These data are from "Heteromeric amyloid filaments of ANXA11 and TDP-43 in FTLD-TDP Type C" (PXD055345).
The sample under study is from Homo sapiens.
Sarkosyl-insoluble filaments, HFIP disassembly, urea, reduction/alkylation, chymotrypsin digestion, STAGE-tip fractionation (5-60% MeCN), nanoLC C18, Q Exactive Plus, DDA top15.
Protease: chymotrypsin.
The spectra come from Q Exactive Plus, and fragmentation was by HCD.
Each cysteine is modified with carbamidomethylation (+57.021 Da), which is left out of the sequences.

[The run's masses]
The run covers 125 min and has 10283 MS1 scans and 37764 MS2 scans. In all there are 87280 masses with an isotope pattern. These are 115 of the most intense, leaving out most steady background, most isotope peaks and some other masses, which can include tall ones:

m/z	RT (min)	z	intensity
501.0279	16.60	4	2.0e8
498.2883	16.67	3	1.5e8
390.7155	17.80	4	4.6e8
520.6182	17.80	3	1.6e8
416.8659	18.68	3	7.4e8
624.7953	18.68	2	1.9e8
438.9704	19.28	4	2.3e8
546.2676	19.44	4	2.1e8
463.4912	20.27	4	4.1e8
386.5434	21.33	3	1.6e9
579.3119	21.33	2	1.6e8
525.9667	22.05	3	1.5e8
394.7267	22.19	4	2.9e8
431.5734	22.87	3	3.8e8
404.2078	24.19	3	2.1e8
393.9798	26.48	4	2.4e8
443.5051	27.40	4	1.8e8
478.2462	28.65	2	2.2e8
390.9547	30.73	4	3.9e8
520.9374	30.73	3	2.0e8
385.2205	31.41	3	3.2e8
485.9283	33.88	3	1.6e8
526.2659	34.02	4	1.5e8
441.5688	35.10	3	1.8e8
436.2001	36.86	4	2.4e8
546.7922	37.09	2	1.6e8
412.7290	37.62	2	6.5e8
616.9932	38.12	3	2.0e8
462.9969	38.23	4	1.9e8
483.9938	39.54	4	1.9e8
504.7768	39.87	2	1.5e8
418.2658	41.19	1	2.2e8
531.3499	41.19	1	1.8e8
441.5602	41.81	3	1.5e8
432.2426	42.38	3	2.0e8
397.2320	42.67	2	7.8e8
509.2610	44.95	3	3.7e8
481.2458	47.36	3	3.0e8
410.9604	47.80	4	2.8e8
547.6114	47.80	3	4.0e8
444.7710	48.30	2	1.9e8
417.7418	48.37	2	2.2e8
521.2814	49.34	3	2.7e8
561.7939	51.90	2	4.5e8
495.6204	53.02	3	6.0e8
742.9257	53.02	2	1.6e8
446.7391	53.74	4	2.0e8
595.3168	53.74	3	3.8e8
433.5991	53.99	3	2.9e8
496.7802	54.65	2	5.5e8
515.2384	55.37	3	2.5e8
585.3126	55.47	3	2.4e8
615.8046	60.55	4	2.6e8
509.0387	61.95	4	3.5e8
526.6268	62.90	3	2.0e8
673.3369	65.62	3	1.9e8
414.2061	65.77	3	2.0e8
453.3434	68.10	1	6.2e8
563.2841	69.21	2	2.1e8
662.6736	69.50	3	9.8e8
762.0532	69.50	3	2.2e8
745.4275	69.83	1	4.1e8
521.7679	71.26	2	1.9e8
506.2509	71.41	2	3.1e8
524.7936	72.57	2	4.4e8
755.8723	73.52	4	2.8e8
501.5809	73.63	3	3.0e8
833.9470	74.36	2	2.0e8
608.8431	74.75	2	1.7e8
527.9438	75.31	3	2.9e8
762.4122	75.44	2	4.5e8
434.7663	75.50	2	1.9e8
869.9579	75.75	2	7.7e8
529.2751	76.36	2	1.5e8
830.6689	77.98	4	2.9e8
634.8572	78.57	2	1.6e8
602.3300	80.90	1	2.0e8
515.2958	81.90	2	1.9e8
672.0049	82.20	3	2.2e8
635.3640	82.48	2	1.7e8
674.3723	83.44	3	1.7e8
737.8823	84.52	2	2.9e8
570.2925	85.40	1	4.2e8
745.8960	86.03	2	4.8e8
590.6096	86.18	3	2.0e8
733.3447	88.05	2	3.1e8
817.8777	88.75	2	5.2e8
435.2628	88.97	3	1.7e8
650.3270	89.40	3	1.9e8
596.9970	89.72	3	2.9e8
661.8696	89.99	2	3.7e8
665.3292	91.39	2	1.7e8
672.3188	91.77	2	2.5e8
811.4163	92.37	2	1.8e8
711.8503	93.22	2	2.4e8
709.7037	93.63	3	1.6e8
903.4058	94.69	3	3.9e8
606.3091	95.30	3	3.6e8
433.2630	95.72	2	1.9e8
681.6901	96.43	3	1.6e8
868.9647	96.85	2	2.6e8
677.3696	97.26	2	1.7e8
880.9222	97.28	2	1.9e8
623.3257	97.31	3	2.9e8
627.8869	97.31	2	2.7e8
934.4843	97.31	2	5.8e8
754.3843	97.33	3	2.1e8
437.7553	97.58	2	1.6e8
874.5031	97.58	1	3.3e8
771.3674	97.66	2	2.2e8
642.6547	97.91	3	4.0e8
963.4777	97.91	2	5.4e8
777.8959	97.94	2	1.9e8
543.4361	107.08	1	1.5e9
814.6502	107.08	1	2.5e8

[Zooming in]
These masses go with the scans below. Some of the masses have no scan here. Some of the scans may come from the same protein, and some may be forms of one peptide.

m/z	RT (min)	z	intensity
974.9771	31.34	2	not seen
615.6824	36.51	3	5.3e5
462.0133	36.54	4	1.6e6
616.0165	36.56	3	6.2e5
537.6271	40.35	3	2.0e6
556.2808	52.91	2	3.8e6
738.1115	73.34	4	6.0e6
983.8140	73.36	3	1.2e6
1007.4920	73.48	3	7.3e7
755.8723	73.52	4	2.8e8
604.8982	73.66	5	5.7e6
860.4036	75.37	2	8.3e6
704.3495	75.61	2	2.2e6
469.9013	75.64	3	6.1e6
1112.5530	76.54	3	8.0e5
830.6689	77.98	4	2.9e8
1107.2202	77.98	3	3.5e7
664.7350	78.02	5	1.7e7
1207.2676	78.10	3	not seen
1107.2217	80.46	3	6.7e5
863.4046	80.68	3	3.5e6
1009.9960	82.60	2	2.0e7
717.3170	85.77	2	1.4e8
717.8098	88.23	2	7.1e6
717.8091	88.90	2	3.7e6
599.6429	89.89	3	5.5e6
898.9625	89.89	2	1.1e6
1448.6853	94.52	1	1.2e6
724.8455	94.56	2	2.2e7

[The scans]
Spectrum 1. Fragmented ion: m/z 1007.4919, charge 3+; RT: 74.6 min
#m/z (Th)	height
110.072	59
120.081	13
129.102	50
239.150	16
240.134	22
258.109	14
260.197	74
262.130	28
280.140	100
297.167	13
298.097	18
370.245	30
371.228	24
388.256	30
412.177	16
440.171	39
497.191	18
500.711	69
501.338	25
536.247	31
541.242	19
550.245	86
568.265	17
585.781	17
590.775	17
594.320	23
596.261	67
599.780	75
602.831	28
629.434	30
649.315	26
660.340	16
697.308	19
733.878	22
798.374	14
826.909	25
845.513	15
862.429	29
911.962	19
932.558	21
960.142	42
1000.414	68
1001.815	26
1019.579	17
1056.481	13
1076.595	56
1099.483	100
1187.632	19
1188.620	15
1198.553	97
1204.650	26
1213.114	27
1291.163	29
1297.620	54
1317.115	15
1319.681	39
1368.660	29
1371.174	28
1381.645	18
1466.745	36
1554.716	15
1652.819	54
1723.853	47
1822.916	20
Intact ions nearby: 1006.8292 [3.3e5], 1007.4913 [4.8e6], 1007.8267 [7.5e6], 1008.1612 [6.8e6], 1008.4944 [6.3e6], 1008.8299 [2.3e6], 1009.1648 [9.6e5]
Fragment assignments: 260.20 (y2), 388.26 (y3), 501.34 (y4), 629.43 (y5), 845.51 (y7), 1019.58 (y9), 1076.60 (y10), 1204.65 (y11), 602.83 (y11++), 1319.68 (y12), 660.34 (y12++), 1466.75 (y13), 733.88 (y13++), 1652.82 (y15), 826.91 (y15++), 1723.85 (y16), 862.43 (y16++), 1822.92 (y17), 911.96 (y17++), 1213.11 (y23++), 1291.16 (y25++), 1371.17 (y26++), 280.14 (b3), 440.17 (b4), 497.19 (b5), 596.26 (b6), 697.31 (b7), 1000.41 (b10), 500.71 (b10++), 1099.48 (b11), 550.25 (b11++), 1198.55 (b12), 599.78 (b12++), 1297.62 (b13), 649.32 (b13++), 1368.66 (b14), 1554.72 (b16), 1317.12 (b26++), 370.25 (y3-H2O), 371.23 (y3-NH3), 1187.63 (y11-NH3), 594.32 (y11-NH3++), 262.13 (b3-H2O), 541.24 (b11-H2O++), 590.78 (b12-H2O++), 412.18 (a4), 568.27 (a6), 1001.82 (parent-NH3+++), 258.11 (internal AGE), 298.10 (internal HC), 110.07 (Imm-H), 120.08 (Imm-F)
Potential peptides:
- AAHCGVTTSDVVVAGEFDQGSSSEKIQKL 99%
Protein: Chymotrypsinogen A (P00766, Bos taurus), a common contaminant

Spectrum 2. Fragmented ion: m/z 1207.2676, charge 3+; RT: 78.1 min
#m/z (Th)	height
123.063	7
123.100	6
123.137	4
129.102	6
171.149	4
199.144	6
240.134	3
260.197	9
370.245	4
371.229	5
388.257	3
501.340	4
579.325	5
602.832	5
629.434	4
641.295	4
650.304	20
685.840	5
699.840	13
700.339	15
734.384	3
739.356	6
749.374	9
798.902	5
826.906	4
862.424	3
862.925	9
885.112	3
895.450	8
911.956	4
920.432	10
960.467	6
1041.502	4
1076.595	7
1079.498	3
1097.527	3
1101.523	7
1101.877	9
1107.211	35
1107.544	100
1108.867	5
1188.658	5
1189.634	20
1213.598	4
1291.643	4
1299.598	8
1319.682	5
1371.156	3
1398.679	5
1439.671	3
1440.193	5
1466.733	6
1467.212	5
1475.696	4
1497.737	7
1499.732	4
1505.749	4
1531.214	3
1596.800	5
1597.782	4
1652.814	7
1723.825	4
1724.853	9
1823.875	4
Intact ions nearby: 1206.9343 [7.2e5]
Relative to scan 1, the neutral mass is about 599.33 Da heavier. Shared peaks include that scan's y12, y13, y15, y15++, y16, y16++, y17++ and y26++.
Fragment assignments: 260.20 (y2), 388.26 (y3), 501.34 (y4), 629.43 (y5), 1076.60 (y10), 602.83 (y11++), 1319.68 (y12), 1466.73 (y13), 1652.81 (y15), 826.91 (y15++), 1723.83 (y16), 862.42 (y16++), 911.96 (y17++), 1371.16 (y26++), 1439.67 (y27++), 370.25 (y3-H2O), 371.23 (y3-NH3)
Potential peptides:
- NWVVTAAHCGVTTSDVVVAGEFDQGSSSEKIQKL 90%
Protein: Chymotrypsinogen A (P00766, Bos taurus), a common contaminant

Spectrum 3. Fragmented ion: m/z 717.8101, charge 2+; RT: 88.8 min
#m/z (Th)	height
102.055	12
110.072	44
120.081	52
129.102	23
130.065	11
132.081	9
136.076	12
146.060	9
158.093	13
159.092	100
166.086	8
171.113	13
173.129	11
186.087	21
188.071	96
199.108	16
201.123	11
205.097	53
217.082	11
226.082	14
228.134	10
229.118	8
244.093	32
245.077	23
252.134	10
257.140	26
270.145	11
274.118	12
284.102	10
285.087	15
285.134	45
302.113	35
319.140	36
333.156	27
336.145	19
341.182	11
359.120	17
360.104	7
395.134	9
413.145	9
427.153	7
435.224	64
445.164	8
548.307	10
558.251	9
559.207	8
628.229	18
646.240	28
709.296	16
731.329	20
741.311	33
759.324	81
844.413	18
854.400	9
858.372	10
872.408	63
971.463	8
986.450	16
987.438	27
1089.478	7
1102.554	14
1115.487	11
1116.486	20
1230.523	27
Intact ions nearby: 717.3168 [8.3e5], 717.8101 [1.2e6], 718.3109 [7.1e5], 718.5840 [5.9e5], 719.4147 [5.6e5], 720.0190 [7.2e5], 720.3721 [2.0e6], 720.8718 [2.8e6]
Fragment assignments: 205.10 (y1), 319.14 (y2), 285.13 (b2), 445.16 (b3), 559.21 (b5), 646.24 (b6), 759.32 (b7), 872.41 (b8), 987.44 (b9), 1116.49 (b10), 1230.52 (b11), 302.11 (y2-NH3), 427.15 (b3-H2O), 628.23 (b6-H2O), 741.31 (b7-H2O), 854.40 (b8-H2O), 257.14 (a2), 731.33 (a7), 844.41 (a8), 709.30 (parent-NH3++), 173.13 (internal SL-CO), 201.12 (internal SL), 217.08 (internal N[+0.9840]E-CO), 226.08 (internal EN-H2O), 229.12 (internal IN[+0.9840]), 244.09 (internal EN), 245.08 (internal N[+0.9840]E), 359.12 (internal N[+0.9840]EN), 102.06 (Imm-E), 110.07 (Imm-H), 120.08 (Imm-F), 159.09 (Imm-W)
Potential peptides:
- HFCGGSLIN[+0.9840]ENW 75%
- HFCGGSLINEN[+0.9840]W 15%
These differ only in where the modification sits.
Protein: Chymotrypsinogen A (P00766, Bos taurus), a common contaminant

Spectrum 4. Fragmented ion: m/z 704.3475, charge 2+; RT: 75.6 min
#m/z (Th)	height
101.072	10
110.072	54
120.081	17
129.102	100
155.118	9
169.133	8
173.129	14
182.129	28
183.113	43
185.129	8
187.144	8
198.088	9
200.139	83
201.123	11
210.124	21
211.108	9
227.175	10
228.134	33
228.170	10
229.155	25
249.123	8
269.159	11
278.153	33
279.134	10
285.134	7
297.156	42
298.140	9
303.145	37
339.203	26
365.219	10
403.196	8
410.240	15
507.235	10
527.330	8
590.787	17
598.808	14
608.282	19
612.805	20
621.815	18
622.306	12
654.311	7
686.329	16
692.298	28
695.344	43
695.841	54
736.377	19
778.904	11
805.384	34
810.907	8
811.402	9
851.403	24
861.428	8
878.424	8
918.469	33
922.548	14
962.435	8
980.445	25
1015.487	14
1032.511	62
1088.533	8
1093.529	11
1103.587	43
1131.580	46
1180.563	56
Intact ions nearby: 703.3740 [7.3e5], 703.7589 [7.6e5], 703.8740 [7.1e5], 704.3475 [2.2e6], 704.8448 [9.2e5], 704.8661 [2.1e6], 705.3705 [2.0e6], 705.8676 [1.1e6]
Fragment assignments: 303.15 (y2), 507.24 (y4), 608.28 (y5), 736.38 (y6), 851.40 (y7), 980.45 (y8), 1093.53 (y9), 1180.56 (y10), 590.79 (y10++), 228.13 (b2), 621.82 (b11++), 285.13 (y2-H2O), 962.44 (y8-H2O), 210.12 (b2-H2O), 211.11 (b2-NH3), 297.16 (b3-H2O), 298.14 (b3-NH3), 410.24 (b4-H2O), 654.31 (b6-H2O), 1088.53 (b10-NH3), 612.81 (b11-H2O++), 101.07 (a1), 200.14 (a2), 695.34 (parent-H2O++), 695.84 (parent-NH3++), 173.13 (internal SL-CO), 183.11 (internal SL-H2O), 201.12 (internal SL), 110.07 (Imm-H), 120.08 (Imm-F)
Potential peptides:
- QVSLQ[+0.9840]DKTGFHF 99%
Protein: Chymotrypsinogen A (P00766, Bos taurus) (or a close relative), a common contaminant

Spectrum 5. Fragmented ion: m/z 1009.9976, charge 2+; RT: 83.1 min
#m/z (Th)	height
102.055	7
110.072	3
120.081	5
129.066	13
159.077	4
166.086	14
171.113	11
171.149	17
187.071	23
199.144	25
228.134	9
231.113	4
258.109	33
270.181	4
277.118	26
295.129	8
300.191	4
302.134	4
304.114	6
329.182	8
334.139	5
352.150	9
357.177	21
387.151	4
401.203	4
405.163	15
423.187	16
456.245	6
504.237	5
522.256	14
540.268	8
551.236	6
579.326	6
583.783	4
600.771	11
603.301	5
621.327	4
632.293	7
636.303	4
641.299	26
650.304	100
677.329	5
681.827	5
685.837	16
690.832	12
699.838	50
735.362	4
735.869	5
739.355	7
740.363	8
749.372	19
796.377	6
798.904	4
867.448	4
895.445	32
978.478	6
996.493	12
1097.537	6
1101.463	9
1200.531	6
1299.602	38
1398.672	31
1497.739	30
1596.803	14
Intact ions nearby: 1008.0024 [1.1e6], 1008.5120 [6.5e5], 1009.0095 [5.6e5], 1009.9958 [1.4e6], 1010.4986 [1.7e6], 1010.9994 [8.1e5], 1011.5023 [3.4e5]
Fragment assignments: 166.09 (y1), 295.13 (y2), 352.15 (y3), 423.19 (y4), 522.26 (y5), 621.33 (y6), 199.14 (b2), 300.19 (b3), 579.33 (b6), 739.36 (b7), 796.38 (b8), 895.45 (b9), 996.49 (b10), 1097.54 (b11), 1299.60 (b13), 650.30 (b13++), 1398.67 (b14), 699.84 (b14++), 1497.74 (b15), 749.37 (b15++), 1596.80 (b16), 798.90 (b16++), 277.12 (y2-H2O), 334.14 (y3-H2O), 978.48 (b10-H2O), 540.27 (b11-H2O++), 583.78 (b12-H2O++), 641.30 (b13-H2O++), 690.83 (b14-H2O++), 740.36 (b15-H2O++), 171.15 (a2), 867.45 (a9), 129.07 (internal AG), 159.08 (internal GE-CO), 171.11 (internal VA), 187.07 (internal GE), 228.13 (internal VAG), 258.11 (internal AGE), 270.18 (internal VVA), 302.13 (internal SDV), 304.11 (internal TSD), 357.18 (internal VAGE), 401.20 (internal SDVV), 405.16 (internal TTSD), 102.06 (Imm-E), 110.07 (Imm-H), 120.08 (Imm-F)
Potential peptides:
- VVTAAHCGVTTSDVVVAGEF 99%
Protein: Chymotrypsinogen A (P00766, Bos taurus), a common contaminant

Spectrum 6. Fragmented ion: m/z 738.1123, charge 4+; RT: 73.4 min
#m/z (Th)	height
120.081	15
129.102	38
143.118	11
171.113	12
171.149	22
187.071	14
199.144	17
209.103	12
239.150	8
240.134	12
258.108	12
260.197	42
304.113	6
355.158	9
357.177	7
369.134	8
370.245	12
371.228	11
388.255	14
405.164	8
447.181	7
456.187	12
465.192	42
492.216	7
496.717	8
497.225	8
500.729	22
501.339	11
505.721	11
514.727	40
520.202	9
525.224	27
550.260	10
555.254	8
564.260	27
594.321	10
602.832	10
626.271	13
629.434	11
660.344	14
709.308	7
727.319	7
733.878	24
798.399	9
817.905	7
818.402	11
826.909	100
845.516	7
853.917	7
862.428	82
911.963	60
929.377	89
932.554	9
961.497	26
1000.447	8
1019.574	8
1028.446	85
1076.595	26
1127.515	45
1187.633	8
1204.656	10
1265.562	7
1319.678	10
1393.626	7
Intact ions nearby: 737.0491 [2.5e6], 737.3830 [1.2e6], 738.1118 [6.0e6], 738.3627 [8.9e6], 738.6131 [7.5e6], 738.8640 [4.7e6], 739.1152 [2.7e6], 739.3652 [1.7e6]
Against scan 1, the neutral mass is about 71.03 Da lighter. Shared peaks include that scan's y11, y11++, y12, y12++, y13++, y15++, y16++ and y17++. Moved by the same mass: that scan's b3 to 209.10 (b2 here), b4 to 369.13 (b3 here), b6 to 525.22 (b5 here), b7 to 626.27 (b6 here), b10 to 929.38 (b9 here).
Fragment assignments: 260.20 (y2), 388.26 (y3), 501.34 (y4), 629.43 (y5), 845.52 (y7), 1019.57 (y9), 1076.60 (y10), 1204.66 (y11), 602.83 (y11++), 1319.68 (y12), 660.34 (y12++), 733.88 (y13++), 798.40 (y14++), 826.91 (y15++), 862.43 (y16++), 911.96 (y17++), 961.50 (y18++), 209.10 (b2), 369.13 (b3), 525.22 (b5), 626.27 (b6), 727.32 (b7), 929.38 (b9), 465.19 (b9++), 1028.45 (b10), 514.73 (b10++), 1127.52 (b11), 564.26 (b11++), 370.25 (y3-H2O), 371.23 (y3-NH3), 1187.63 (y11-NH3), 594.32 (y11-NH3++), 817.91 (y15-H2O++), 818.40 (y15-NH3++), 853.92 (y16-NH3++), 709.31 (b7-H2O), 355.16 (b7-H2O++), 456.19 (b9-H2O++), 505.72 (b10-H2O++), 555.25 (b11-H2O++), 1000.45 (b20-H2O++), 497.23 (a5), 143.12 (internal VA-CO), 171.11 (internal VA), 171.15 (internal VV-CO), 187.07 (internal GE), 199.14 (internal VV), 258.11 (internal AGE), 304.11 (internal TSD), 357.18 (internal VAGE), 405.16 (internal TTSD), 520.20 (internal EFDQ), 120.08 (Imm-F)
Potential peptides:
- AHCGVTTSDVVVAGEFDQGSSSEKIQKL 99%
Protein: Chymotrypsinogen A (P00766, Bos taurus), a common contaminant

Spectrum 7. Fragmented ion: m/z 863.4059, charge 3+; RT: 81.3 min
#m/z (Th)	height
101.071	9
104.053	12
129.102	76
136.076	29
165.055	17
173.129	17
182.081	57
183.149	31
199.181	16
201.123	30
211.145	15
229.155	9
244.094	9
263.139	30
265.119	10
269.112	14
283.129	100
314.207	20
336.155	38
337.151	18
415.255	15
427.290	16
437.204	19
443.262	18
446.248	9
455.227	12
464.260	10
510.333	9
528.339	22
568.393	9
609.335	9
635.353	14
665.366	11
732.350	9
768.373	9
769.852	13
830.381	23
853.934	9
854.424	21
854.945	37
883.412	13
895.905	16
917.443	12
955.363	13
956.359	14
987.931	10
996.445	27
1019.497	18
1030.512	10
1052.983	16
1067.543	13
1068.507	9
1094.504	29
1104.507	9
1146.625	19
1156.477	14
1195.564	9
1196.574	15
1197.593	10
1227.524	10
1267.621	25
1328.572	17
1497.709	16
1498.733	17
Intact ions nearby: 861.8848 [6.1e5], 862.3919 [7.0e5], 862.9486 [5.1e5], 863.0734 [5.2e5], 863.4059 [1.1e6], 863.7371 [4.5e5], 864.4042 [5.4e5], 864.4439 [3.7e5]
Fragment assignments: 182.08 (y1), 283.13 (y2), 568.39 (b5), 830.38 (b14++), 895.91 (b15++), 996.45 (b17++), 1052.98 (b18++), 265.12 (y2-H2O), 987.93 (b17-NH3++), 1094.50 (b19-H2O++), 314.21 (internal ITV), 415.26 (internal ITVT), 101.07 (Imm-Q), 104.05 (Imm-M), 136.08 (Imm-Y)
Potential peptides:
- RGKLIEAEDNMNCQMSNITVTY with an M+1 precursor 90%
Protein: Small nuclear ribonucleoprotein Sm D3 (SNRPD3, P62318)

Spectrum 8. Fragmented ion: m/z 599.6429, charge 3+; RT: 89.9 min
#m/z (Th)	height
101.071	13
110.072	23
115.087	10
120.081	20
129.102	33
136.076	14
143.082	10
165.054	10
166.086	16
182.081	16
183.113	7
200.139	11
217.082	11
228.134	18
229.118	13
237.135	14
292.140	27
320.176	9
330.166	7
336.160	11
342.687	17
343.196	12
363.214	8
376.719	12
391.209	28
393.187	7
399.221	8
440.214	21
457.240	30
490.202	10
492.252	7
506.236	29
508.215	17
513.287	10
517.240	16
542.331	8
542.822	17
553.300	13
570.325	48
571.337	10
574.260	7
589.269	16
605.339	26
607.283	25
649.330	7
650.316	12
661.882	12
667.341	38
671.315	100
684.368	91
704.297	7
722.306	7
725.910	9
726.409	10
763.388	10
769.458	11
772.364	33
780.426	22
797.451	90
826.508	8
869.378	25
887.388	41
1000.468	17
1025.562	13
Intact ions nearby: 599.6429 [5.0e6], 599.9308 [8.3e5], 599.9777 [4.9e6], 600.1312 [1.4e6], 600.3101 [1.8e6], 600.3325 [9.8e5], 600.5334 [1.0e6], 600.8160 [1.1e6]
Fragment assignments: 166.09 (y1), 517.24 (y4), 574.26 (y5), 671.32 (y6), 336.16 (y6++), 772.36 (y7), 887.39 (y8), 1000.47 (y9), 343.20 (b3), 457.24 (b4), 570.33 (b5), 684.37 (b6), 342.69 (b6++), 797.45 (b7), 1025.56 (b9), 513.29 (b9++), 869.38 (y8-H2O), 440.21 (b4-NH3), 553.30 (b5-NH3), 667.34 (b6-NH3), 780.43 (b7-NH3), 542.33 (a5), 769.46 (a7), 200.14 (internal NI-CO), 217.08 (internal DT), 228.13 (internal NI), 229.12 (internal ID), 237.14 (internal HV), 292.14 (internal PGH), 330.17 (internal IDT), 391.21 (internal PGHV), 393.19 (internal TPGH), 506.24 (internal PGHVD), 110.07 (Imm-H), 120.08 (Imm-F)
Potential peptides:
- KDVNINIIDTPGHVDF 99%
Protein: Elongation factor G, mitochondrial (GFM1, Q96RP9)

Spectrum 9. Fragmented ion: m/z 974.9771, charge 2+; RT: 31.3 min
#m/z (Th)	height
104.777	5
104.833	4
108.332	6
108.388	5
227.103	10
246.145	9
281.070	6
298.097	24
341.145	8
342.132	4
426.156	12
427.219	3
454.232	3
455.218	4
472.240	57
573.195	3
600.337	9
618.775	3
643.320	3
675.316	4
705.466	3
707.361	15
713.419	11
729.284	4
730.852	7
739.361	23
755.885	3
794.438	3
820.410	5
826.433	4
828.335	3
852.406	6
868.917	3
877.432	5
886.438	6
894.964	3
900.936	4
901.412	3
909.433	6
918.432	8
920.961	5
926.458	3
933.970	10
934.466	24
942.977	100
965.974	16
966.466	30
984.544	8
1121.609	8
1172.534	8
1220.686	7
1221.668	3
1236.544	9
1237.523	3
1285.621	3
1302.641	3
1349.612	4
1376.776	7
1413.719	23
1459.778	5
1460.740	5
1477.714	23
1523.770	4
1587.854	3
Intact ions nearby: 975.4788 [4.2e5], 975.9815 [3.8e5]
Fragment assignments: none made
Potential peptides: unassigned

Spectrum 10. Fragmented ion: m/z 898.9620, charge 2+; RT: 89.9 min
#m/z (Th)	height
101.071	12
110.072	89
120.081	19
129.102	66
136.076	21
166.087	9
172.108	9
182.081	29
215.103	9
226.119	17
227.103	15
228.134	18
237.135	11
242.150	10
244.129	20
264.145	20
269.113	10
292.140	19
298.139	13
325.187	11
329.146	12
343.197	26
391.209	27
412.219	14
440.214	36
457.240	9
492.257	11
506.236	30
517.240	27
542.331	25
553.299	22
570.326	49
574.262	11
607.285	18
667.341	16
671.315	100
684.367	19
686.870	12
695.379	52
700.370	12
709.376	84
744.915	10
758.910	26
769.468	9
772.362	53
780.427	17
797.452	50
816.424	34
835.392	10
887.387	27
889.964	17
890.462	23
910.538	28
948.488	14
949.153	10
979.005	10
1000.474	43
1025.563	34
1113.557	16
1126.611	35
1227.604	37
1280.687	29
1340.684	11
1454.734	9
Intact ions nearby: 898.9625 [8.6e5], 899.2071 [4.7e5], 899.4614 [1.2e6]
Same neutral mass as scan 8, in a different charge state and at about the same time. Shared peaks include that scan's b9, y1, y4, y5, y6, y7, y8 and y9.
Fragment assignments: 166.09 (y1), 517.24 (y4), 574.26 (y5), 671.32 (y6), 772.36 (y7), 887.39 (y8), 1000.47 (y9), 1113.56 (y10), 1227.60 (y11), 1340.68 (y12), 1454.73 (y13), 244.13 (b2), 343.20 (b3), 457.24 (b4), 570.33 (b5), 684.37 (b6), 797.45 (b7), 910.54 (b8), 1025.56 (b9), 1126.61 (b10), 1280.69 (b12), 709.38 (b13++), 758.91 (b14++), 816.42 (b15++), 226.12 (b2-H2O), 227.10 (b2-NH3), 325.19 (b3-H2O), 440.21 (b4-NH3), 553.30 (b5-NH3), 667.34 (b6-NH3), 780.43 (b7-NH3), 700.37 (b13-H2O++), 542.33 (a5), 889.96 (parent-H2O++), 215.10 (internal DV), 228.13 (internal NI), 237.14 (internal HV), 292.14 (internal PGH), 329.15 (internal DVN), 391.21 (internal PGHV), 506.24 (internal PGHVD), 110.07 (Imm-H), 120.08 (Imm-F), 890.46 (parent-H2O++ M+1)
Potential peptides:
- KDVNINIIDTPGHVDF 99%
Protein: Elongation factor G, mitochondrial (GFM1, Q96RP9)

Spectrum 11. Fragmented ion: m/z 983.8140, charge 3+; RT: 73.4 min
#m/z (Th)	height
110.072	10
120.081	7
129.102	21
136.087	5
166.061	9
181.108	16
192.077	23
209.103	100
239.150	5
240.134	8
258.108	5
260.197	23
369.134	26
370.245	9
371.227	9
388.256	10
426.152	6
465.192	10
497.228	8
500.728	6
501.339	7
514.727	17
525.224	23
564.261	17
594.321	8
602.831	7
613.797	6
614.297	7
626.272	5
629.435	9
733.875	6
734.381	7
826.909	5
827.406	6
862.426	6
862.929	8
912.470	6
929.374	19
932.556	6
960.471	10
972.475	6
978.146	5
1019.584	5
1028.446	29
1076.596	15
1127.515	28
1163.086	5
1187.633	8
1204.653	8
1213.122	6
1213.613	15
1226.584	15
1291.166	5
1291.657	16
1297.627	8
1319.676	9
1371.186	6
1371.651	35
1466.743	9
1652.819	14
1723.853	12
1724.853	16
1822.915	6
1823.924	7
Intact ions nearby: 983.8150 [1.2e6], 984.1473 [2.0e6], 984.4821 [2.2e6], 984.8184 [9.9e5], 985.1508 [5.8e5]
The same neutral mass as scan 6, at another charge and at about the same time. The peaks in common include that scan's y9, y10, y11, y11++, y12, y13++, y15++ and y16++.
Fragment assignments: 260.20 (y2), 388.26 (y3), 501.34 (y4), 629.44 (y5), 1019.58 (y9), 1076.60 (y10), 1204.65 (y11), 602.83 (y11++), 1319.68 (y12), 1466.74 (y13), 733.88 (y13++), 1652.82 (y15), 826.91 (y15++), 1723.85 (y16), 862.43 (y16++), 1822.92 (y17), 1291.17 (y25++), 209.10 (b2), 369.13 (b3), 426.15 (b4), 525.22 (b5), 626.27 (b6), 929.37 (b9), 465.19 (b9++), 1028.45 (b10), 514.73 (b10++), 1127.52 (b11), 564.26 (b11++), 1226.58 (b12), 613.80 (b12++), 1297.63 (b13), 370.25 (y3-H2O), 371.23 (y3-NH3), 1187.63 (y11-NH3), 594.32 (y11-NH3++), 181.11 (a2), 497.23 (a5), 978.15 (parent-NH3+++), 258.11 (internal AGE), 110.07 (Imm-H), 120.08 (Imm-F), 614.30 (b12++ M+1), 734.38 (y13++ M+1), 827.41 (y15++ M+1), 862.93 (y16++ M+1), 1724.85 (y16 M+1), 1823.92 (y17 M+1)
Potential peptides:
- AHCGVTTSDVVVAGEFDQGSSSEKIQKL 99%
Protein: Chymotrypsinogen A (P00766, Bos taurus), a common contaminant

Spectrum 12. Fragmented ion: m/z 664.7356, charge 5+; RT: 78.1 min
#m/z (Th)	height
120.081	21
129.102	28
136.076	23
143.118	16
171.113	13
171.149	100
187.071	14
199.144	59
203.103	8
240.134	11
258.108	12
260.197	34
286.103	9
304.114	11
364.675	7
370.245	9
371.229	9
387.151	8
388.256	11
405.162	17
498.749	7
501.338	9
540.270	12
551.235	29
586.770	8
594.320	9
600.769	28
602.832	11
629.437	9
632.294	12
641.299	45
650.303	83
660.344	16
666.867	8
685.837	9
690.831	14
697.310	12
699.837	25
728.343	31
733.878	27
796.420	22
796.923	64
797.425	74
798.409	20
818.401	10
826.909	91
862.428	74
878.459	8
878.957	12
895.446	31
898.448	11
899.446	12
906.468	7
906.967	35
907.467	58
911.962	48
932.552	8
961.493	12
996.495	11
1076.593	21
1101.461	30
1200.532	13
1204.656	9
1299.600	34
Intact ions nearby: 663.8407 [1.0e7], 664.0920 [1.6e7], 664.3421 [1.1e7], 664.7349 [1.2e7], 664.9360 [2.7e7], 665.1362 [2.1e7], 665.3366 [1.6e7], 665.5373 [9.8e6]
Relative to scan 1, the neutral mass is about 299.19 Da heavier. Shared peaks include that scan's y10, y11, y11++, y12++, y13++, y15++, y16++ and y17++. Shifted by that mass, divided by the ion's charge: scan 1's b6 to 895.45 (b9 here), b7 to 996.50 (b10 here), b10 to 1299.60 (b13 here), b10++ to 650.30 (b13++ here), b11++ to 699.84 (b14++ here).
Fragment assignments: 260.20 (y2), 388.26 (y3), 501.34 (y4), 629.44 (y5), 1076.59 (y10), 1204.66 (y11), 602.83 (y11++), 660.34 (y12++), 733.88 (y13++), 826.91 (y15++), 862.43 (y16++), 911.96 (y17++), 961.49 (y18++), 199.14 (b2), 371.23 (b4), 895.45 (b9), 996.50 (b10), 498.75 (b10++), 1299.60 (b13), 650.30 (b13++), 699.84 (b14++), 370.25 (y3-H2O), 594.32 (y11-NH3++), 818.40 (y15-NH3++), 540.27 (b11-H2O++), 641.30 (b13-H2O++), 690.83 (b14-H2O++), 171.15 (a2), 143.12 (internal VA-CO), 171.11 (internal VA), 187.07 (internal GE), 203.10 (internal TT), 258.11 (internal AGE), 286.10 (internal TSD-H2O), 304.11 (internal TSD), 405.16 (internal TTSD), 120.08 (Imm-F)
Potential peptides:
- VVTAAHCGVTTSDVVVAGEFDQGSSSEKIQKL 99%
Protein: Chymotrypsinogen A (P00766, Bos taurus), a common contaminant

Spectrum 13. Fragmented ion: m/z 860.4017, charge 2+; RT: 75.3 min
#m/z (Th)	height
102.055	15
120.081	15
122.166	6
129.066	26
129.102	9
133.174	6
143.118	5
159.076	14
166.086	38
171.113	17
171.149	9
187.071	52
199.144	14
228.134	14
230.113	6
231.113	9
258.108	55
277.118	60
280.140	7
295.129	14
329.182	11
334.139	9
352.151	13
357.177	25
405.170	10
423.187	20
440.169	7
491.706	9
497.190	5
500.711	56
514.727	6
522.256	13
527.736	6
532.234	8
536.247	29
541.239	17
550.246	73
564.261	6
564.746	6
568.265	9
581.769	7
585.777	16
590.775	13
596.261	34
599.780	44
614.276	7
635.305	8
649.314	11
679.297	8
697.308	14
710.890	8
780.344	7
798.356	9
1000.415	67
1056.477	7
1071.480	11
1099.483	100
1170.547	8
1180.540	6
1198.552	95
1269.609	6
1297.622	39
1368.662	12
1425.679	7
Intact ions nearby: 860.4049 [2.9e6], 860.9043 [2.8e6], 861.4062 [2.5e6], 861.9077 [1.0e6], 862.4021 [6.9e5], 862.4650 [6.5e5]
Compared with scan 5, the neutral mass is about 299.19 Da lighter. Shared peaks include scan 5's y1, y2, y3, y4 and y5. Shifted by that mass: that scan's b6 to 280.14 (b3 here), b7 to 440.17 (b4 here), b8 to 497.19 (b5 here), b9 to 596.26 (b6 here), b10 to 697.31 (b7 here).
Fragment assignments: 166.09 (y1), 295.13 (y2), 352.15 (y3), 423.19 (y4), 522.26 (y5), 280.14 (b3), 440.17 (b4), 497.19 (b5), 596.26 (b6), 697.31 (b7), 798.36 (b8), 1000.42 (b10), 500.71 (b10++), 1099.48 (b11), 550.25 (b11++), 1198.55 (b12), 599.78 (b12++), 1297.62 (b13), 649.31 (b13++), 1368.66 (b14), 1425.68 (b15), 277.12 (y2-H2O), 334.14 (y3-H2O), 679.30 (b7-H2O), 780.34 (b8-H2O), 491.71 (b10-H2O++), 541.24 (b11-H2O++), 1180.54 (b12-H2O), 590.78 (b12-H2O++), 568.27 (a6), 129.07 (internal AG), 143.12 (internal VA-CO), 159.08 (internal GE-CO), 171.11 (internal VA), 171.15 (internal VV-CO), 187.07 (internal GE), 199.14 (internal VV), 228.13 (internal VAG), 258.11 (internal AGE), 357.18 (internal VAGE), 102.06 (Imm-E), 120.08 (Imm-F)
Potential peptides:
- AAHCGVTTSDVVVAGEF 99%
Protein: Chymotrypsinogen A (P00766, Bos taurus), a common contaminant

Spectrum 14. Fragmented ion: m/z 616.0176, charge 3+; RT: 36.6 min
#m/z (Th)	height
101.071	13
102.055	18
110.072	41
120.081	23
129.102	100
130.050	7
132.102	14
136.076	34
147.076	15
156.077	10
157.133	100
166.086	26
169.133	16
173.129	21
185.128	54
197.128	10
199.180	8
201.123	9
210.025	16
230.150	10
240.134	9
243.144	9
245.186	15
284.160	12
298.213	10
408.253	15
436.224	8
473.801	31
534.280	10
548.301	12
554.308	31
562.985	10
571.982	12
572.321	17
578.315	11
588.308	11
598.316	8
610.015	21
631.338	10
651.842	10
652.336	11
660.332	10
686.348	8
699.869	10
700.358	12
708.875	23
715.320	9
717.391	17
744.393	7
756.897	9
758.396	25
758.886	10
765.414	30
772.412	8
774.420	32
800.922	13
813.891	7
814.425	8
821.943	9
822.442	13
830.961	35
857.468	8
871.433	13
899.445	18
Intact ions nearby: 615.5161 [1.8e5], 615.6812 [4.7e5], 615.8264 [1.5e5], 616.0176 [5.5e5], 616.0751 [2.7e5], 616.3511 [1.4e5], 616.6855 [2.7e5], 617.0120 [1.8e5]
Fragment assignments: 132.10 (y1), 245.19 (y2), 473.80 (y8++), 717.39 (y12++), 774.42 (y13++), 830.96 (y14++), 554.31 (y14+++), 185.13 (b2), 298.21 (b3), 899.45 (b8), 686.35 (b12++), 800.92 (b14++), 857.47 (b15++), 708.88 (y12-NH3++), 765.41 (y13-H2O++), 821.94 (y14-H2O++), 822.44 (y14-NH3++), 157.13 (a2), 610.02 (parent-NH3+++), 102.06 (Imm-E)
Potential peptides:
- AILNKEDDSKEKTKIL with an M+1 precursor 90%
Protein: Elongation factor G, mitochondrial (GFM1, Q96RP9)

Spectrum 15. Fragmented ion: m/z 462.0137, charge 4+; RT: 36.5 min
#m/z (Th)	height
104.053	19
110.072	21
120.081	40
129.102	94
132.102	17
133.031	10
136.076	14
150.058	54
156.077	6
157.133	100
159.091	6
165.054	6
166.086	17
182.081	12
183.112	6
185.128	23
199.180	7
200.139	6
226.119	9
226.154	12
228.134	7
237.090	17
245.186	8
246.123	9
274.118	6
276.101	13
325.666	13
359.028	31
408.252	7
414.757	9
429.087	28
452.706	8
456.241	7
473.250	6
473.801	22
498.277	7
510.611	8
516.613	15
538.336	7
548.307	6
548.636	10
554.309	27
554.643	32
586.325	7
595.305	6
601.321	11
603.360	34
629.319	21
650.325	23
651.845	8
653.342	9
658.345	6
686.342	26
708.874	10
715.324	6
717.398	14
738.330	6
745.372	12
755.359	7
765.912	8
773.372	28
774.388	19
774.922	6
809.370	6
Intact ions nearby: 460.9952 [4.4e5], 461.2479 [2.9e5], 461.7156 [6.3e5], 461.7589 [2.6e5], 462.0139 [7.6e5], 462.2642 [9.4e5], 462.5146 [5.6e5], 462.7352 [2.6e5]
Fragment assignments: 132.10 (y1), 245.19 (y2), 473.80 (y8++), 653.34 (y11++), 717.40 (y12++), 516.61 (y13+++), 554.31 (y14+++), 185.13 (b2), 157.13 (a2), 554.64 (y14+++ M+1)
Potential peptides:
- AILNKEDDSKEKTKIL 90%
Protein: Elongation factor G, mitochondrial (GFM1, Q96RP9)

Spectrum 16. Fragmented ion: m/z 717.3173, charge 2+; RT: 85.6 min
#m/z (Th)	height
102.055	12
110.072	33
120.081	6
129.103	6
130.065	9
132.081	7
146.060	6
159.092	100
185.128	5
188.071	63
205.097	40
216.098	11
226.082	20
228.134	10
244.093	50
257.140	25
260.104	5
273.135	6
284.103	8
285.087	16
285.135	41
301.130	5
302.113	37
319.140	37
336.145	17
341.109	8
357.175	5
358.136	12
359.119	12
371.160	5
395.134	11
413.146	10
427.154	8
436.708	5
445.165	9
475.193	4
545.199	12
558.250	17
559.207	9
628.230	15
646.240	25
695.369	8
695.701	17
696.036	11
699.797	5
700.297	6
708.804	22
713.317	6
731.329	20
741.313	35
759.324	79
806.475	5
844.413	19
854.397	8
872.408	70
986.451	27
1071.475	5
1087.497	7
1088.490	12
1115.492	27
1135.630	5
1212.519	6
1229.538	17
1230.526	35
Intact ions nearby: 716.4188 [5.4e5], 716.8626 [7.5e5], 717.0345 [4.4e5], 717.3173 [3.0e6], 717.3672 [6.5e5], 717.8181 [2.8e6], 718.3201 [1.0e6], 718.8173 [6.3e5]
Fragment assignments: 205.10 (y1), 319.14 (y2), 285.14 (b2), 445.17 (b3), 559.21 (b5), 646.24 (b6), 759.32 (b7), 872.41 (b8), 436.71 (b8++), 986.45 (b9), 1115.49 (b10), 558.25 (b10++), 1229.54 (b11), 301.13 (y2-H2O), 302.11 (y2-NH3), 545.20 (y4-NH3), 427.15 (b3-H2O), 628.23 (b6-H2O), 741.31 (b7-H2O), 371.16 (b7-H2O++), 854.40 (b8-H2O), 1212.52 (b11-NH3), 257.14 (a2), 731.33 (a7), 844.41 (a8), 1087.50 (a10), 708.80 (parent-NH3++), 216.10 (internal NE-CO), 226.08 (internal NE-H2O), 228.13 (internal IN), 244.09 (internal NE), 357.18 (internal INE), 358.14 (internal NEN), 102.06 (Imm-E), 110.07 (Imm-H), 120.08 (Imm-F), 159.09 (Imm-W)
Potential peptides:
- HFCGGSLINENW 99%
Protein: Chymotrypsinogen A (P00766, Bos taurus), a common contaminant

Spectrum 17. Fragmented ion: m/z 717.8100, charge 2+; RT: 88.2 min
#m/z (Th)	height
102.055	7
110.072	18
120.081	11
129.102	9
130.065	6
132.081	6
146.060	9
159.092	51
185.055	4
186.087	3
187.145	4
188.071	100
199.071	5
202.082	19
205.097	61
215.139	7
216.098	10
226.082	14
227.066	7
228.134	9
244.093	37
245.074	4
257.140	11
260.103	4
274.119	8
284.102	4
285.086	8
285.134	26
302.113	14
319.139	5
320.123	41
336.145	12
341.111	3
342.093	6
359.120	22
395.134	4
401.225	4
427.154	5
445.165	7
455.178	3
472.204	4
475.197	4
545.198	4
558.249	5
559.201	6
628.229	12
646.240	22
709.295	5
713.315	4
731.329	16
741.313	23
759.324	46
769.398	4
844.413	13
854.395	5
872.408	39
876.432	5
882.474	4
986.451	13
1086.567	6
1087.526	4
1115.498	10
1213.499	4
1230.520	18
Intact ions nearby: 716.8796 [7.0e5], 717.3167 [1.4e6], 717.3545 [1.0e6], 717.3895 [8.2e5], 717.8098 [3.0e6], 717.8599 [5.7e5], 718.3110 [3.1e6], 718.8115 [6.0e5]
Against scan 16, the neutral mass is about 0.99 Da heavier. Shared peaks include scan 16's b3, b6, b7, b8, b9, b10, b10++ and y1. Shifted by that mass: scan 16's b11 to 1230.52, y2 to 320.12.
Fragment assignments: 205.10 (y1), 320.12 (y2), 285.13 (b2), 445.17 (b3), 646.24 (b6), 759.32 (b7), 872.41 (b8), 986.45 (b9), 1115.50 (b10), 558.25 (b10++), 1230.52 (b11), 302.11 (y2-H2O), 545.20 (y4-H2O), 427.15 (b3-H2O), 628.23 (b6-H2O), 741.31 (b7-H2O), 854.40 (b8-H2O), 1213.50 (b11-NH3), 257.14 (a2), 731.33 (a7), 844.41 (a8), 709.30 (parent-NH3++), 202.08 (internal GGS), 216.10 (internal NE-CO), 226.08 (internal NE-H2O), 227.07 (internal EN[+0.9840]-H2O), 228.13 (internal IN), 244.09 (internal NE), 245.07 (internal EN[+0.9840]), 341.11 (internal NEN[+0.9840]-H2O), 359.12 (internal NEN[+0.9840]), 472.20 (internal INEN[+0.9840]), 102.06 (Imm-E), 110.07 (Imm-H), 120.08 (Imm-F), 159.09 (Imm-W)
Potential peptides:
- HFCGGSLINEN[+0.9840]W 99%
Protein: Chymotrypsinogen A (P00766, Bos taurus), a common contaminant

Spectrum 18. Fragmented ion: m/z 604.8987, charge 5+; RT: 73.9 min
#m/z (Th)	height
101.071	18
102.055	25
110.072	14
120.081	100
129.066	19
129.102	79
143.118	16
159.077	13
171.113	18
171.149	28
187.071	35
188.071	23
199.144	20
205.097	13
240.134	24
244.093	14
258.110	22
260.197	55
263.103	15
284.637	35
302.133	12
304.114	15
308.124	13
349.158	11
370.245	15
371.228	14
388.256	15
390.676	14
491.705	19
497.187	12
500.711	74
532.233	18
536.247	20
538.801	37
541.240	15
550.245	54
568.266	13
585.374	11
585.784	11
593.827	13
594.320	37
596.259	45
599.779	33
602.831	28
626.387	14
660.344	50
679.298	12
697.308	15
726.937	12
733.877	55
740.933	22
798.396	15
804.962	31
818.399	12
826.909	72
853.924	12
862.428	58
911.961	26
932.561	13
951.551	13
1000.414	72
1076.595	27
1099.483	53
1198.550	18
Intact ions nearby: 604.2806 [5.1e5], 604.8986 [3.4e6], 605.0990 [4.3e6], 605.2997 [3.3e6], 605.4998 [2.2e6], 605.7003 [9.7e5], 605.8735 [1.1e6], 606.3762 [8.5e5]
The same neutral mass as scan 1, at another charge. Shared peaks include scan 1's y3, y10, y11++, y12++, y13++, y15++, y16++ and y17++.
Fragment assignments: 260.20 (y2), 388.26 (y3), 1076.60 (y10), 538.80 (y10++), 602.83 (y11++), 660.34 (y12++), 733.88 (y13++), 798.40 (y14++), 826.91 (y15++), 862.43 (y16++), 911.96 (y17++), 497.19 (b5), 596.26 (b6), 697.31 (b7), 349.16 (b7++), 1000.41 (b10), 500.71 (b10++), 1099.48 (b11), 550.25 (b11++), 1198.55 (b12), 599.78 (b12++), 370.25 (y3-H2O), 371.23 (y3-NH3), 593.83 (y11-H2O++), 594.32 (y11-NH3++), 818.40 (y15-NH3++), 679.30 (b7-H2O), 390.68 (b8-H2O++), 491.71 (b10-H2O++), 541.24 (b11-H2O++), 568.27 (a6), 129.07 (internal AG), 143.12 (internal VA-CO), 159.08 (internal GE-CO), 171.11 (internal VA), 171.15 (internal VV-CO), 187.07 (internal GE), 199.14 (internal VV), 244.09 (internal DQ), 258.11 (internal AGE), 263.10 (internal FD), 302.13 (internal SDV), 304.11 (internal TSD), 101.07 (Imm-Q), 102.06 (Imm-E), 110.07 (Imm-H), 120.08 (Imm-F)
Potential peptides:
- AAHCGVTTSDVVVAGEFDQGSSSEKIQKL 99%
Protein: Chymotrypsinogen A (P00766, Bos taurus), a common contaminant

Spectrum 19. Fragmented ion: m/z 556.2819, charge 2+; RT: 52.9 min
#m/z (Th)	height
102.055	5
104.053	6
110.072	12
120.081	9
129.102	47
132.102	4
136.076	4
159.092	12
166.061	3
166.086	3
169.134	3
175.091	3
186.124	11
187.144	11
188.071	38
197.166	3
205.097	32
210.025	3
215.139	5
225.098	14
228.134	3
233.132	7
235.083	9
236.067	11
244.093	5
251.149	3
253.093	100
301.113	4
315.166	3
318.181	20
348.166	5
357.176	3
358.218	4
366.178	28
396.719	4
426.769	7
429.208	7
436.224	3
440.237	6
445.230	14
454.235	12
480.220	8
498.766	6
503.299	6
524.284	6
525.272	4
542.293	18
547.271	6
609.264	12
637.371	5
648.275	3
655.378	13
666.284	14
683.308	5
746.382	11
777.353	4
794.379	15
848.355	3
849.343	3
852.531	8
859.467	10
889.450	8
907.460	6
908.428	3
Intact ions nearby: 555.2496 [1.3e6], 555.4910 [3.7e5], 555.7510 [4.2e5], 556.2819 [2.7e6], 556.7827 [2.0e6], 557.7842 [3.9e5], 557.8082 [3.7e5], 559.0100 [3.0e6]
Fragment assignments: 205.10 (y1), 318.18 (y2), 503.30 (y4), 746.38 (y6), 859.47 (y7), 498.77 (y8++), 253.09 (b2), 366.18 (b3), 480.22 (b4), 609.26 (b5), 666.28 (b6), 794.38 (b7), 907.46 (b8), 454.24 (b8++), 235.08 (b2-H2O), 348.17 (b3-H2O), 648.28 (b6-H2O), 777.35 (b7-NH3), 889.45 (b8-H2O), 445.23 (b8-H2O++), 225.10 (a2), 547.27 (parent-H2O++), 186.12 (internal GK), 228.13 (internal IN), 244.09 (internal NE), 251.15 (internal HI), 301.11 (internal NEG), 315.17 (internal EGK), 357.18 (internal INE), 429.21 (internal NEGK), 102.06 (Imm-E), 110.07 (Imm-H), 159.09 (Imm-W)
Potential peptides:
- DHINEGKLW 99%
Protein: Cytochrome b-c1 complex subunit 9 (UQCR10, Q9UDW1)

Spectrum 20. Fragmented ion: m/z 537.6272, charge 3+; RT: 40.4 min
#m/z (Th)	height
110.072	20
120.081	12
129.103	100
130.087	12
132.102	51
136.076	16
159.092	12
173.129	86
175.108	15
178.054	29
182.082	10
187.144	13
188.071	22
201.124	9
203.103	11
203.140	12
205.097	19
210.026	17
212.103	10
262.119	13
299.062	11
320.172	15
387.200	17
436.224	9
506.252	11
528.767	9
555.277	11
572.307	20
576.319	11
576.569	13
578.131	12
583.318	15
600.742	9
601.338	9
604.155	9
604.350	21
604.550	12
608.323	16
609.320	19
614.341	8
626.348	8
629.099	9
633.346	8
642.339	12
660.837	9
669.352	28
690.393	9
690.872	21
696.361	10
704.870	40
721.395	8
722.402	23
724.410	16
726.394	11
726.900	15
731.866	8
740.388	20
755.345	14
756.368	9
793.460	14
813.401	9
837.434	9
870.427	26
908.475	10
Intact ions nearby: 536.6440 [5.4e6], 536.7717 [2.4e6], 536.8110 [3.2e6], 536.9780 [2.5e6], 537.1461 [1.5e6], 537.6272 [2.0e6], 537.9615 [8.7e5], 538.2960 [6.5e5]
Fragment assignments: 132.10 (y1), 203.14 (y2), 572.31 (b5), 669.35 (b6), 704.87 (b13++), 740.39 (b14++), 555.28 (b5-NH3), 660.84 (b12-NH3++), 696.36 (b13-NH3++)
Potential peptides:
- KTDNLPNQARAQAAL 90%
Protein: Polypyrimidine tract-binding protein 3 (PTBP3, O95758)

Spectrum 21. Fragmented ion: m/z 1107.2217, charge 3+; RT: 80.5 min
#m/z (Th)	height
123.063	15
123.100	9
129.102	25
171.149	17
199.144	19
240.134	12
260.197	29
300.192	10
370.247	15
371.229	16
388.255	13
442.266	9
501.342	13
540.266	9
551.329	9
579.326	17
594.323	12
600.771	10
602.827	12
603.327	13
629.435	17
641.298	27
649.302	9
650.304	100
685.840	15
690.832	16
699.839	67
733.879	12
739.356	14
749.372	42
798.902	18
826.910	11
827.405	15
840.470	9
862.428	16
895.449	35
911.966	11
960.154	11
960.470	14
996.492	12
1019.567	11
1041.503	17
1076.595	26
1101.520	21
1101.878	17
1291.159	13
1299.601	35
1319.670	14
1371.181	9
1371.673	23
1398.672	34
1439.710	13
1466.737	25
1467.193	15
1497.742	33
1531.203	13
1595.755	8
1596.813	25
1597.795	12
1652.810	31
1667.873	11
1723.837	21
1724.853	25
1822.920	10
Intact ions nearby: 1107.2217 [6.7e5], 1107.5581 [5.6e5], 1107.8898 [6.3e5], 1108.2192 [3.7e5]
Same neutral mass as scan 12, at another charge, but 2 min later. The peaks in common include scan 12's y4, y5, y10, y11++, y13++, y15++, y16++ and y17++.
Fragment assignments: 260.20 (y2), 388.26 (y3), 501.34 (y4), 629.44 (y5), 1019.57 (y9), 1076.60 (y10), 602.83 (y11++), 1319.67 (y12), 1466.74 (y13), 733.88 (y13++), 1652.81 (y15), 826.91 (y15++), 1723.84 (y16), 862.43 (y16++), 1822.92 (y17), 911.97 (y17++), 1291.16 (y25++), 1371.18 (y26++), 1439.71 (y27++), 199.14 (b2), 300.19 (b3), 371.23 (b4), 442.27 (b5), 579.33 (b6), 739.36 (b7), 895.45 (b9), 996.49 (b10), 1299.60 (b13), 650.30 (b13++), 1398.67 (b14), 699.84 (b14++), 1497.74 (b15), 749.37 (b15++), 1596.81 (b16), 798.90 (b16++), 1724.85 (b18), 370.25 (y3-H2O), 594.32 (y11-NH3++), 540.27 (b11-H2O++), 641.30 (b13-H2O++), 690.83 (b14-H2O++), 171.15 (a2), 551.33 (a6), 603.33 (y11++ M+1), 827.41 (y15++ M+1), 1371.67 (y26++ M+1)
Potential peptides:
- VVTAAHCGVTTSDVVVAGEFDQGSSSEKIQKL 99%
Protein: Chymotrypsinogen A (P00766, Bos taurus), a common contaminant

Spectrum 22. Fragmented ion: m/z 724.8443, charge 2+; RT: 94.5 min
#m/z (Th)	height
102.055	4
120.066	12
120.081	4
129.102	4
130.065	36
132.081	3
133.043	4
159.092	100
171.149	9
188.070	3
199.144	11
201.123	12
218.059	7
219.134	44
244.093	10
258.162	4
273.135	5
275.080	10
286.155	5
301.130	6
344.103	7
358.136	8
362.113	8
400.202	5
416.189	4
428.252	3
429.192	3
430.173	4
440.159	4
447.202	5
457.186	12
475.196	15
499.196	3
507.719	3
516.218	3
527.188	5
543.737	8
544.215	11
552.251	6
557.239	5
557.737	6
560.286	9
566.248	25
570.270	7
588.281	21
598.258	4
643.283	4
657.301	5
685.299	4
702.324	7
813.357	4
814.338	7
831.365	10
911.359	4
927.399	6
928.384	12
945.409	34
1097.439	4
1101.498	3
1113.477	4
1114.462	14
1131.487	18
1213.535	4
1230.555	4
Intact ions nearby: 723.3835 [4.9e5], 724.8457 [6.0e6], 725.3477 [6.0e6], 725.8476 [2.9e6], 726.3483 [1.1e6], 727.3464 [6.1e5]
Fragment assignments: 120.07 (y1), 219.13 (y2), 218.06 (b2), 275.08 (b3), 362.11 (b4), 475.20 (b5), 588.28 (b6), 702.32 (b7), 831.37 (b8), 945.41 (b9), 1131.49 (b10), 1230.56 (b11), 102.06 (y1-H2O), 201.12 (y2-H2O), 344.10 (b4-H2O), 457.19 (b5-H2O), 570.27 (b6-H2O), 685.30 (b7-NH3), 813.36 (b8-H2O), 814.34 (b8-NH3), 927.40 (b9-H2O), 928.38 (b9-NH3), 1113.48 (b10-H2O), 1114.46 (b10-NH3), 1213.54 (b11-NH3), 133.04 (a1), 447.20 (a5), 560.29 (a6), 171.15 (internal VV-CO), 199.14 (internal VV), 244.09 (internal NE), 258.16 (internal WV-CO), 273.14 (internal NW-CO), 286.16 (internal WV), 301.13 (internal NW), 358.14 (internal NEN), 428.25 (internal SLIN), 430.17 (internal ENW), 544.22 (internal NENW), 159.09 (Imm-W)
Potential peptides:
- CGGSLINENWVVT 99%
Protein: Chymotrypsinogen A (P00766, Bos taurus), a common contaminant

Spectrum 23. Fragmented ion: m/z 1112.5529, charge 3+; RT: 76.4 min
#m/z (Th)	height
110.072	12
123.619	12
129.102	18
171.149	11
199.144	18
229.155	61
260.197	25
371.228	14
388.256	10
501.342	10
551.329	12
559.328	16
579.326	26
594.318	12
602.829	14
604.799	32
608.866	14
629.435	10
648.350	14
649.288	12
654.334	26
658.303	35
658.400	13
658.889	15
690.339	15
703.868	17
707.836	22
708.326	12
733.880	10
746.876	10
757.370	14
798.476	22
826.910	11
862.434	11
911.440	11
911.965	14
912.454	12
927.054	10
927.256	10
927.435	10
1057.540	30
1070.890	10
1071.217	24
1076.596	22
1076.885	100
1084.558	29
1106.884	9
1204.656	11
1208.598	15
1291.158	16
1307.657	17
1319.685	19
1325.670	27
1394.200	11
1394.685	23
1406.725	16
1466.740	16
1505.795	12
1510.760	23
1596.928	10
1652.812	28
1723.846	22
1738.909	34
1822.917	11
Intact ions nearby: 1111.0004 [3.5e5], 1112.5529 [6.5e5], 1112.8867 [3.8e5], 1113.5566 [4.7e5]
Against scan 21, the neutral mass is about 15.99 Da heavier. Recurring here: that scan's y13++, y15, y15++, y16, y16++, y17, y17++ and y25++. Moved by the same mass, divided by the ion's charge: that scan's b9 to 911.44, b13++ to 658.30, b14++ to 707.84, b15++ to 757.37.
Fragment assignments: 260.20 (y2), 388.26 (y3), 501.34 (y4), 629.44 (y5), 1076.60 (y10), 1204.66 (y11), 602.83 (y11++), 1319.69 (y12), 1466.74 (y13), 733.88 (y13++), 1652.81 (y15), 826.91 (y15++), 1723.85 (y16), 862.43 (y16++), 1822.92 (y17), 911.97 (y17++), 1291.16 (y25++), 199.14 (b2), 371.23 (b4), 911.44 (b9), 658.30 (b13++), 707.84 (b14++), 757.37 (b15++), 594.32 (y11-NH3++), 171.15 (a2), 1106.88 (parent-NH3+++), 110.07 (Imm-H)
Potential peptides:
- VVTAAH[+15.9949]CGVTTSDVVVAGEFDQGSSSEKIQKL 60%
Protein: Chymotrypsinogen A (P00766, Bos taurus), a common contaminant, if the peptide is right

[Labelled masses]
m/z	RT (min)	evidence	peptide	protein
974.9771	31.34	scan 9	no label	-
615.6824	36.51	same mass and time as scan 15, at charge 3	AILNKEDDSKEKTKIL	GFM1
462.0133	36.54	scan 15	AILNKEDDSKEKTKIL	GFM1
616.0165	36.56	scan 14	AILNKEDDSKEKTKIL with an M+1 precursor	GFM1
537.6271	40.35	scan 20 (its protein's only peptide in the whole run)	KTDNLPNQARAQAAL	PTBP3 (rests on one peptide)
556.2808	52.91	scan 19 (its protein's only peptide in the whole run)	DHINEGKLW	UQCR10 (rests on one peptide)
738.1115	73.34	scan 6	AHCGVTTSDVVVAGEFDQGSSSEKIQKL	Chymotrypsinogen A (P00766) of Bos taurus, a contaminant
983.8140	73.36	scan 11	AHCGVTTSDVVVAGEFDQGSSSEKIQKL	Chymotrypsinogen A (P00766) of Bos taurus, a contaminant
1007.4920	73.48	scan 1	AAHCGVTTSDVVVAGEFDQGSSSEKIQKL	Chymotrypsinogen A (P00766) of Bos taurus, a contaminant
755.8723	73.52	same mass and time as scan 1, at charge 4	AAHCGVTTSDVVVAGEFDQGSSSEKIQKL	Chymotrypsinogen A (P00766) of Bos taurus, a contaminant
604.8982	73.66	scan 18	AAHCGVTTSDVVVAGEFDQGSSSEKIQKL	Chymotrypsinogen A (P00766) of Bos taurus, a contaminant
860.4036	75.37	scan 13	AAHCGVTTSDVVVAGEF	Chymotrypsinogen A (P00766) of Bos taurus, a contaminant
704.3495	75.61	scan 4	QVSLQ[+0.9840]DKTGFHF	Chymotrypsinogen A (P00766) of Bos taurus (or a close relative), a contaminant
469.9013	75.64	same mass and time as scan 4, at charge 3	QVSLQ[+0.9840]DKTGFHF	Chymotrypsinogen A (P00766) of Bos taurus (or a close relative), a contaminant
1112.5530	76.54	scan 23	VVTAAH[+15.9949]CGVTTSDVVVAGEFDQGSSSEKIQKL (uncertain)	Chymotrypsinogen A (P00766) of Bos taurus, a contaminant, if the peptide is right
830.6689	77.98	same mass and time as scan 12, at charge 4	VVTAAHCGVTTSDVVVAGEFDQGSSSEKIQKL	Chymotrypsinogen A (P00766) of Bos taurus, a contaminant
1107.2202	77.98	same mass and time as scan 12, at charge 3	VVTAAHCGVTTSDVVVAGEFDQGSSSEKIQKL	Chymotrypsinogen A (P00766) of Bos taurus, a contaminant
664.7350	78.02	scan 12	VVTAAHCGVTTSDVVVAGEFDQGSSSEKIQKL	Chymotrypsinogen A (P00766) of Bos taurus, a contaminant
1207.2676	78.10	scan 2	NWVVTAAHCGVTTSDVVVAGEFDQGSSSEKIQKL	Chymotrypsinogen A (P00766) of Bos taurus, a contaminant
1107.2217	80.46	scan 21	VVTAAHCGVTTSDVVVAGEFDQGSSSEKIQKL	Chymotrypsinogen A (P00766) of Bos taurus, a contaminant
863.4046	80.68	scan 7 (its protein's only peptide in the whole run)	RGKLIEAEDNMNCQMSNITVTY with an M+1 precursor	SNRPD3 (rests on one peptide)
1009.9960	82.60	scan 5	VVTAAHCGVTTSDVVVAGEF	Chymotrypsinogen A (P00766) of Bos taurus, a contaminant
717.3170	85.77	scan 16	HFCGGSLINENW	Chymotrypsinogen A (P00766) of Bos taurus, a contaminant
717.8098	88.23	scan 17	HFCGGSLINEN[+0.9840]W	Chymotrypsinogen A (P00766) of Bos taurus, a contaminant
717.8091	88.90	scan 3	HFCGGSLIN[+0.9840]ENW (site uncertain)	Chymotrypsinogen A (P00766) of Bos taurus, a contaminant
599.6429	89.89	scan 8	KDVNINIIDTPGHVDF	GFM1
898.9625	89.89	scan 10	KDVNINIIDTPGHVDF	GFM1
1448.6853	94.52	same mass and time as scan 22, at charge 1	CGGSLINENWVVT	Chymotrypsinogen A (P00766) of Bos taurus, a contaminant
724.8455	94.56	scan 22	CGGSLINENWVVT	Chymotrypsinogen A (P00766) of Bos taurus, a contaminant

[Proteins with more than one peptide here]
- Scans 1, 2, 3, 4, 5, 6, 11, 12, 13, 16, 17, 18, 21 and 22: 9 peptides of Chymotrypsinogen A (P00766, Bos taurus), a common contaminant. These scans cover residues 30-83 of its 245 residues. 1 of the peptides could also come from a close relative. Scan 23 may belong here too.
- Scans 8, 10, 14 and 15: 2 peptides of Elongation factor G, mitochondrial (GFM1, Q96RP9). These scans cover residues 112-127 and 327-342 of its 751 residues.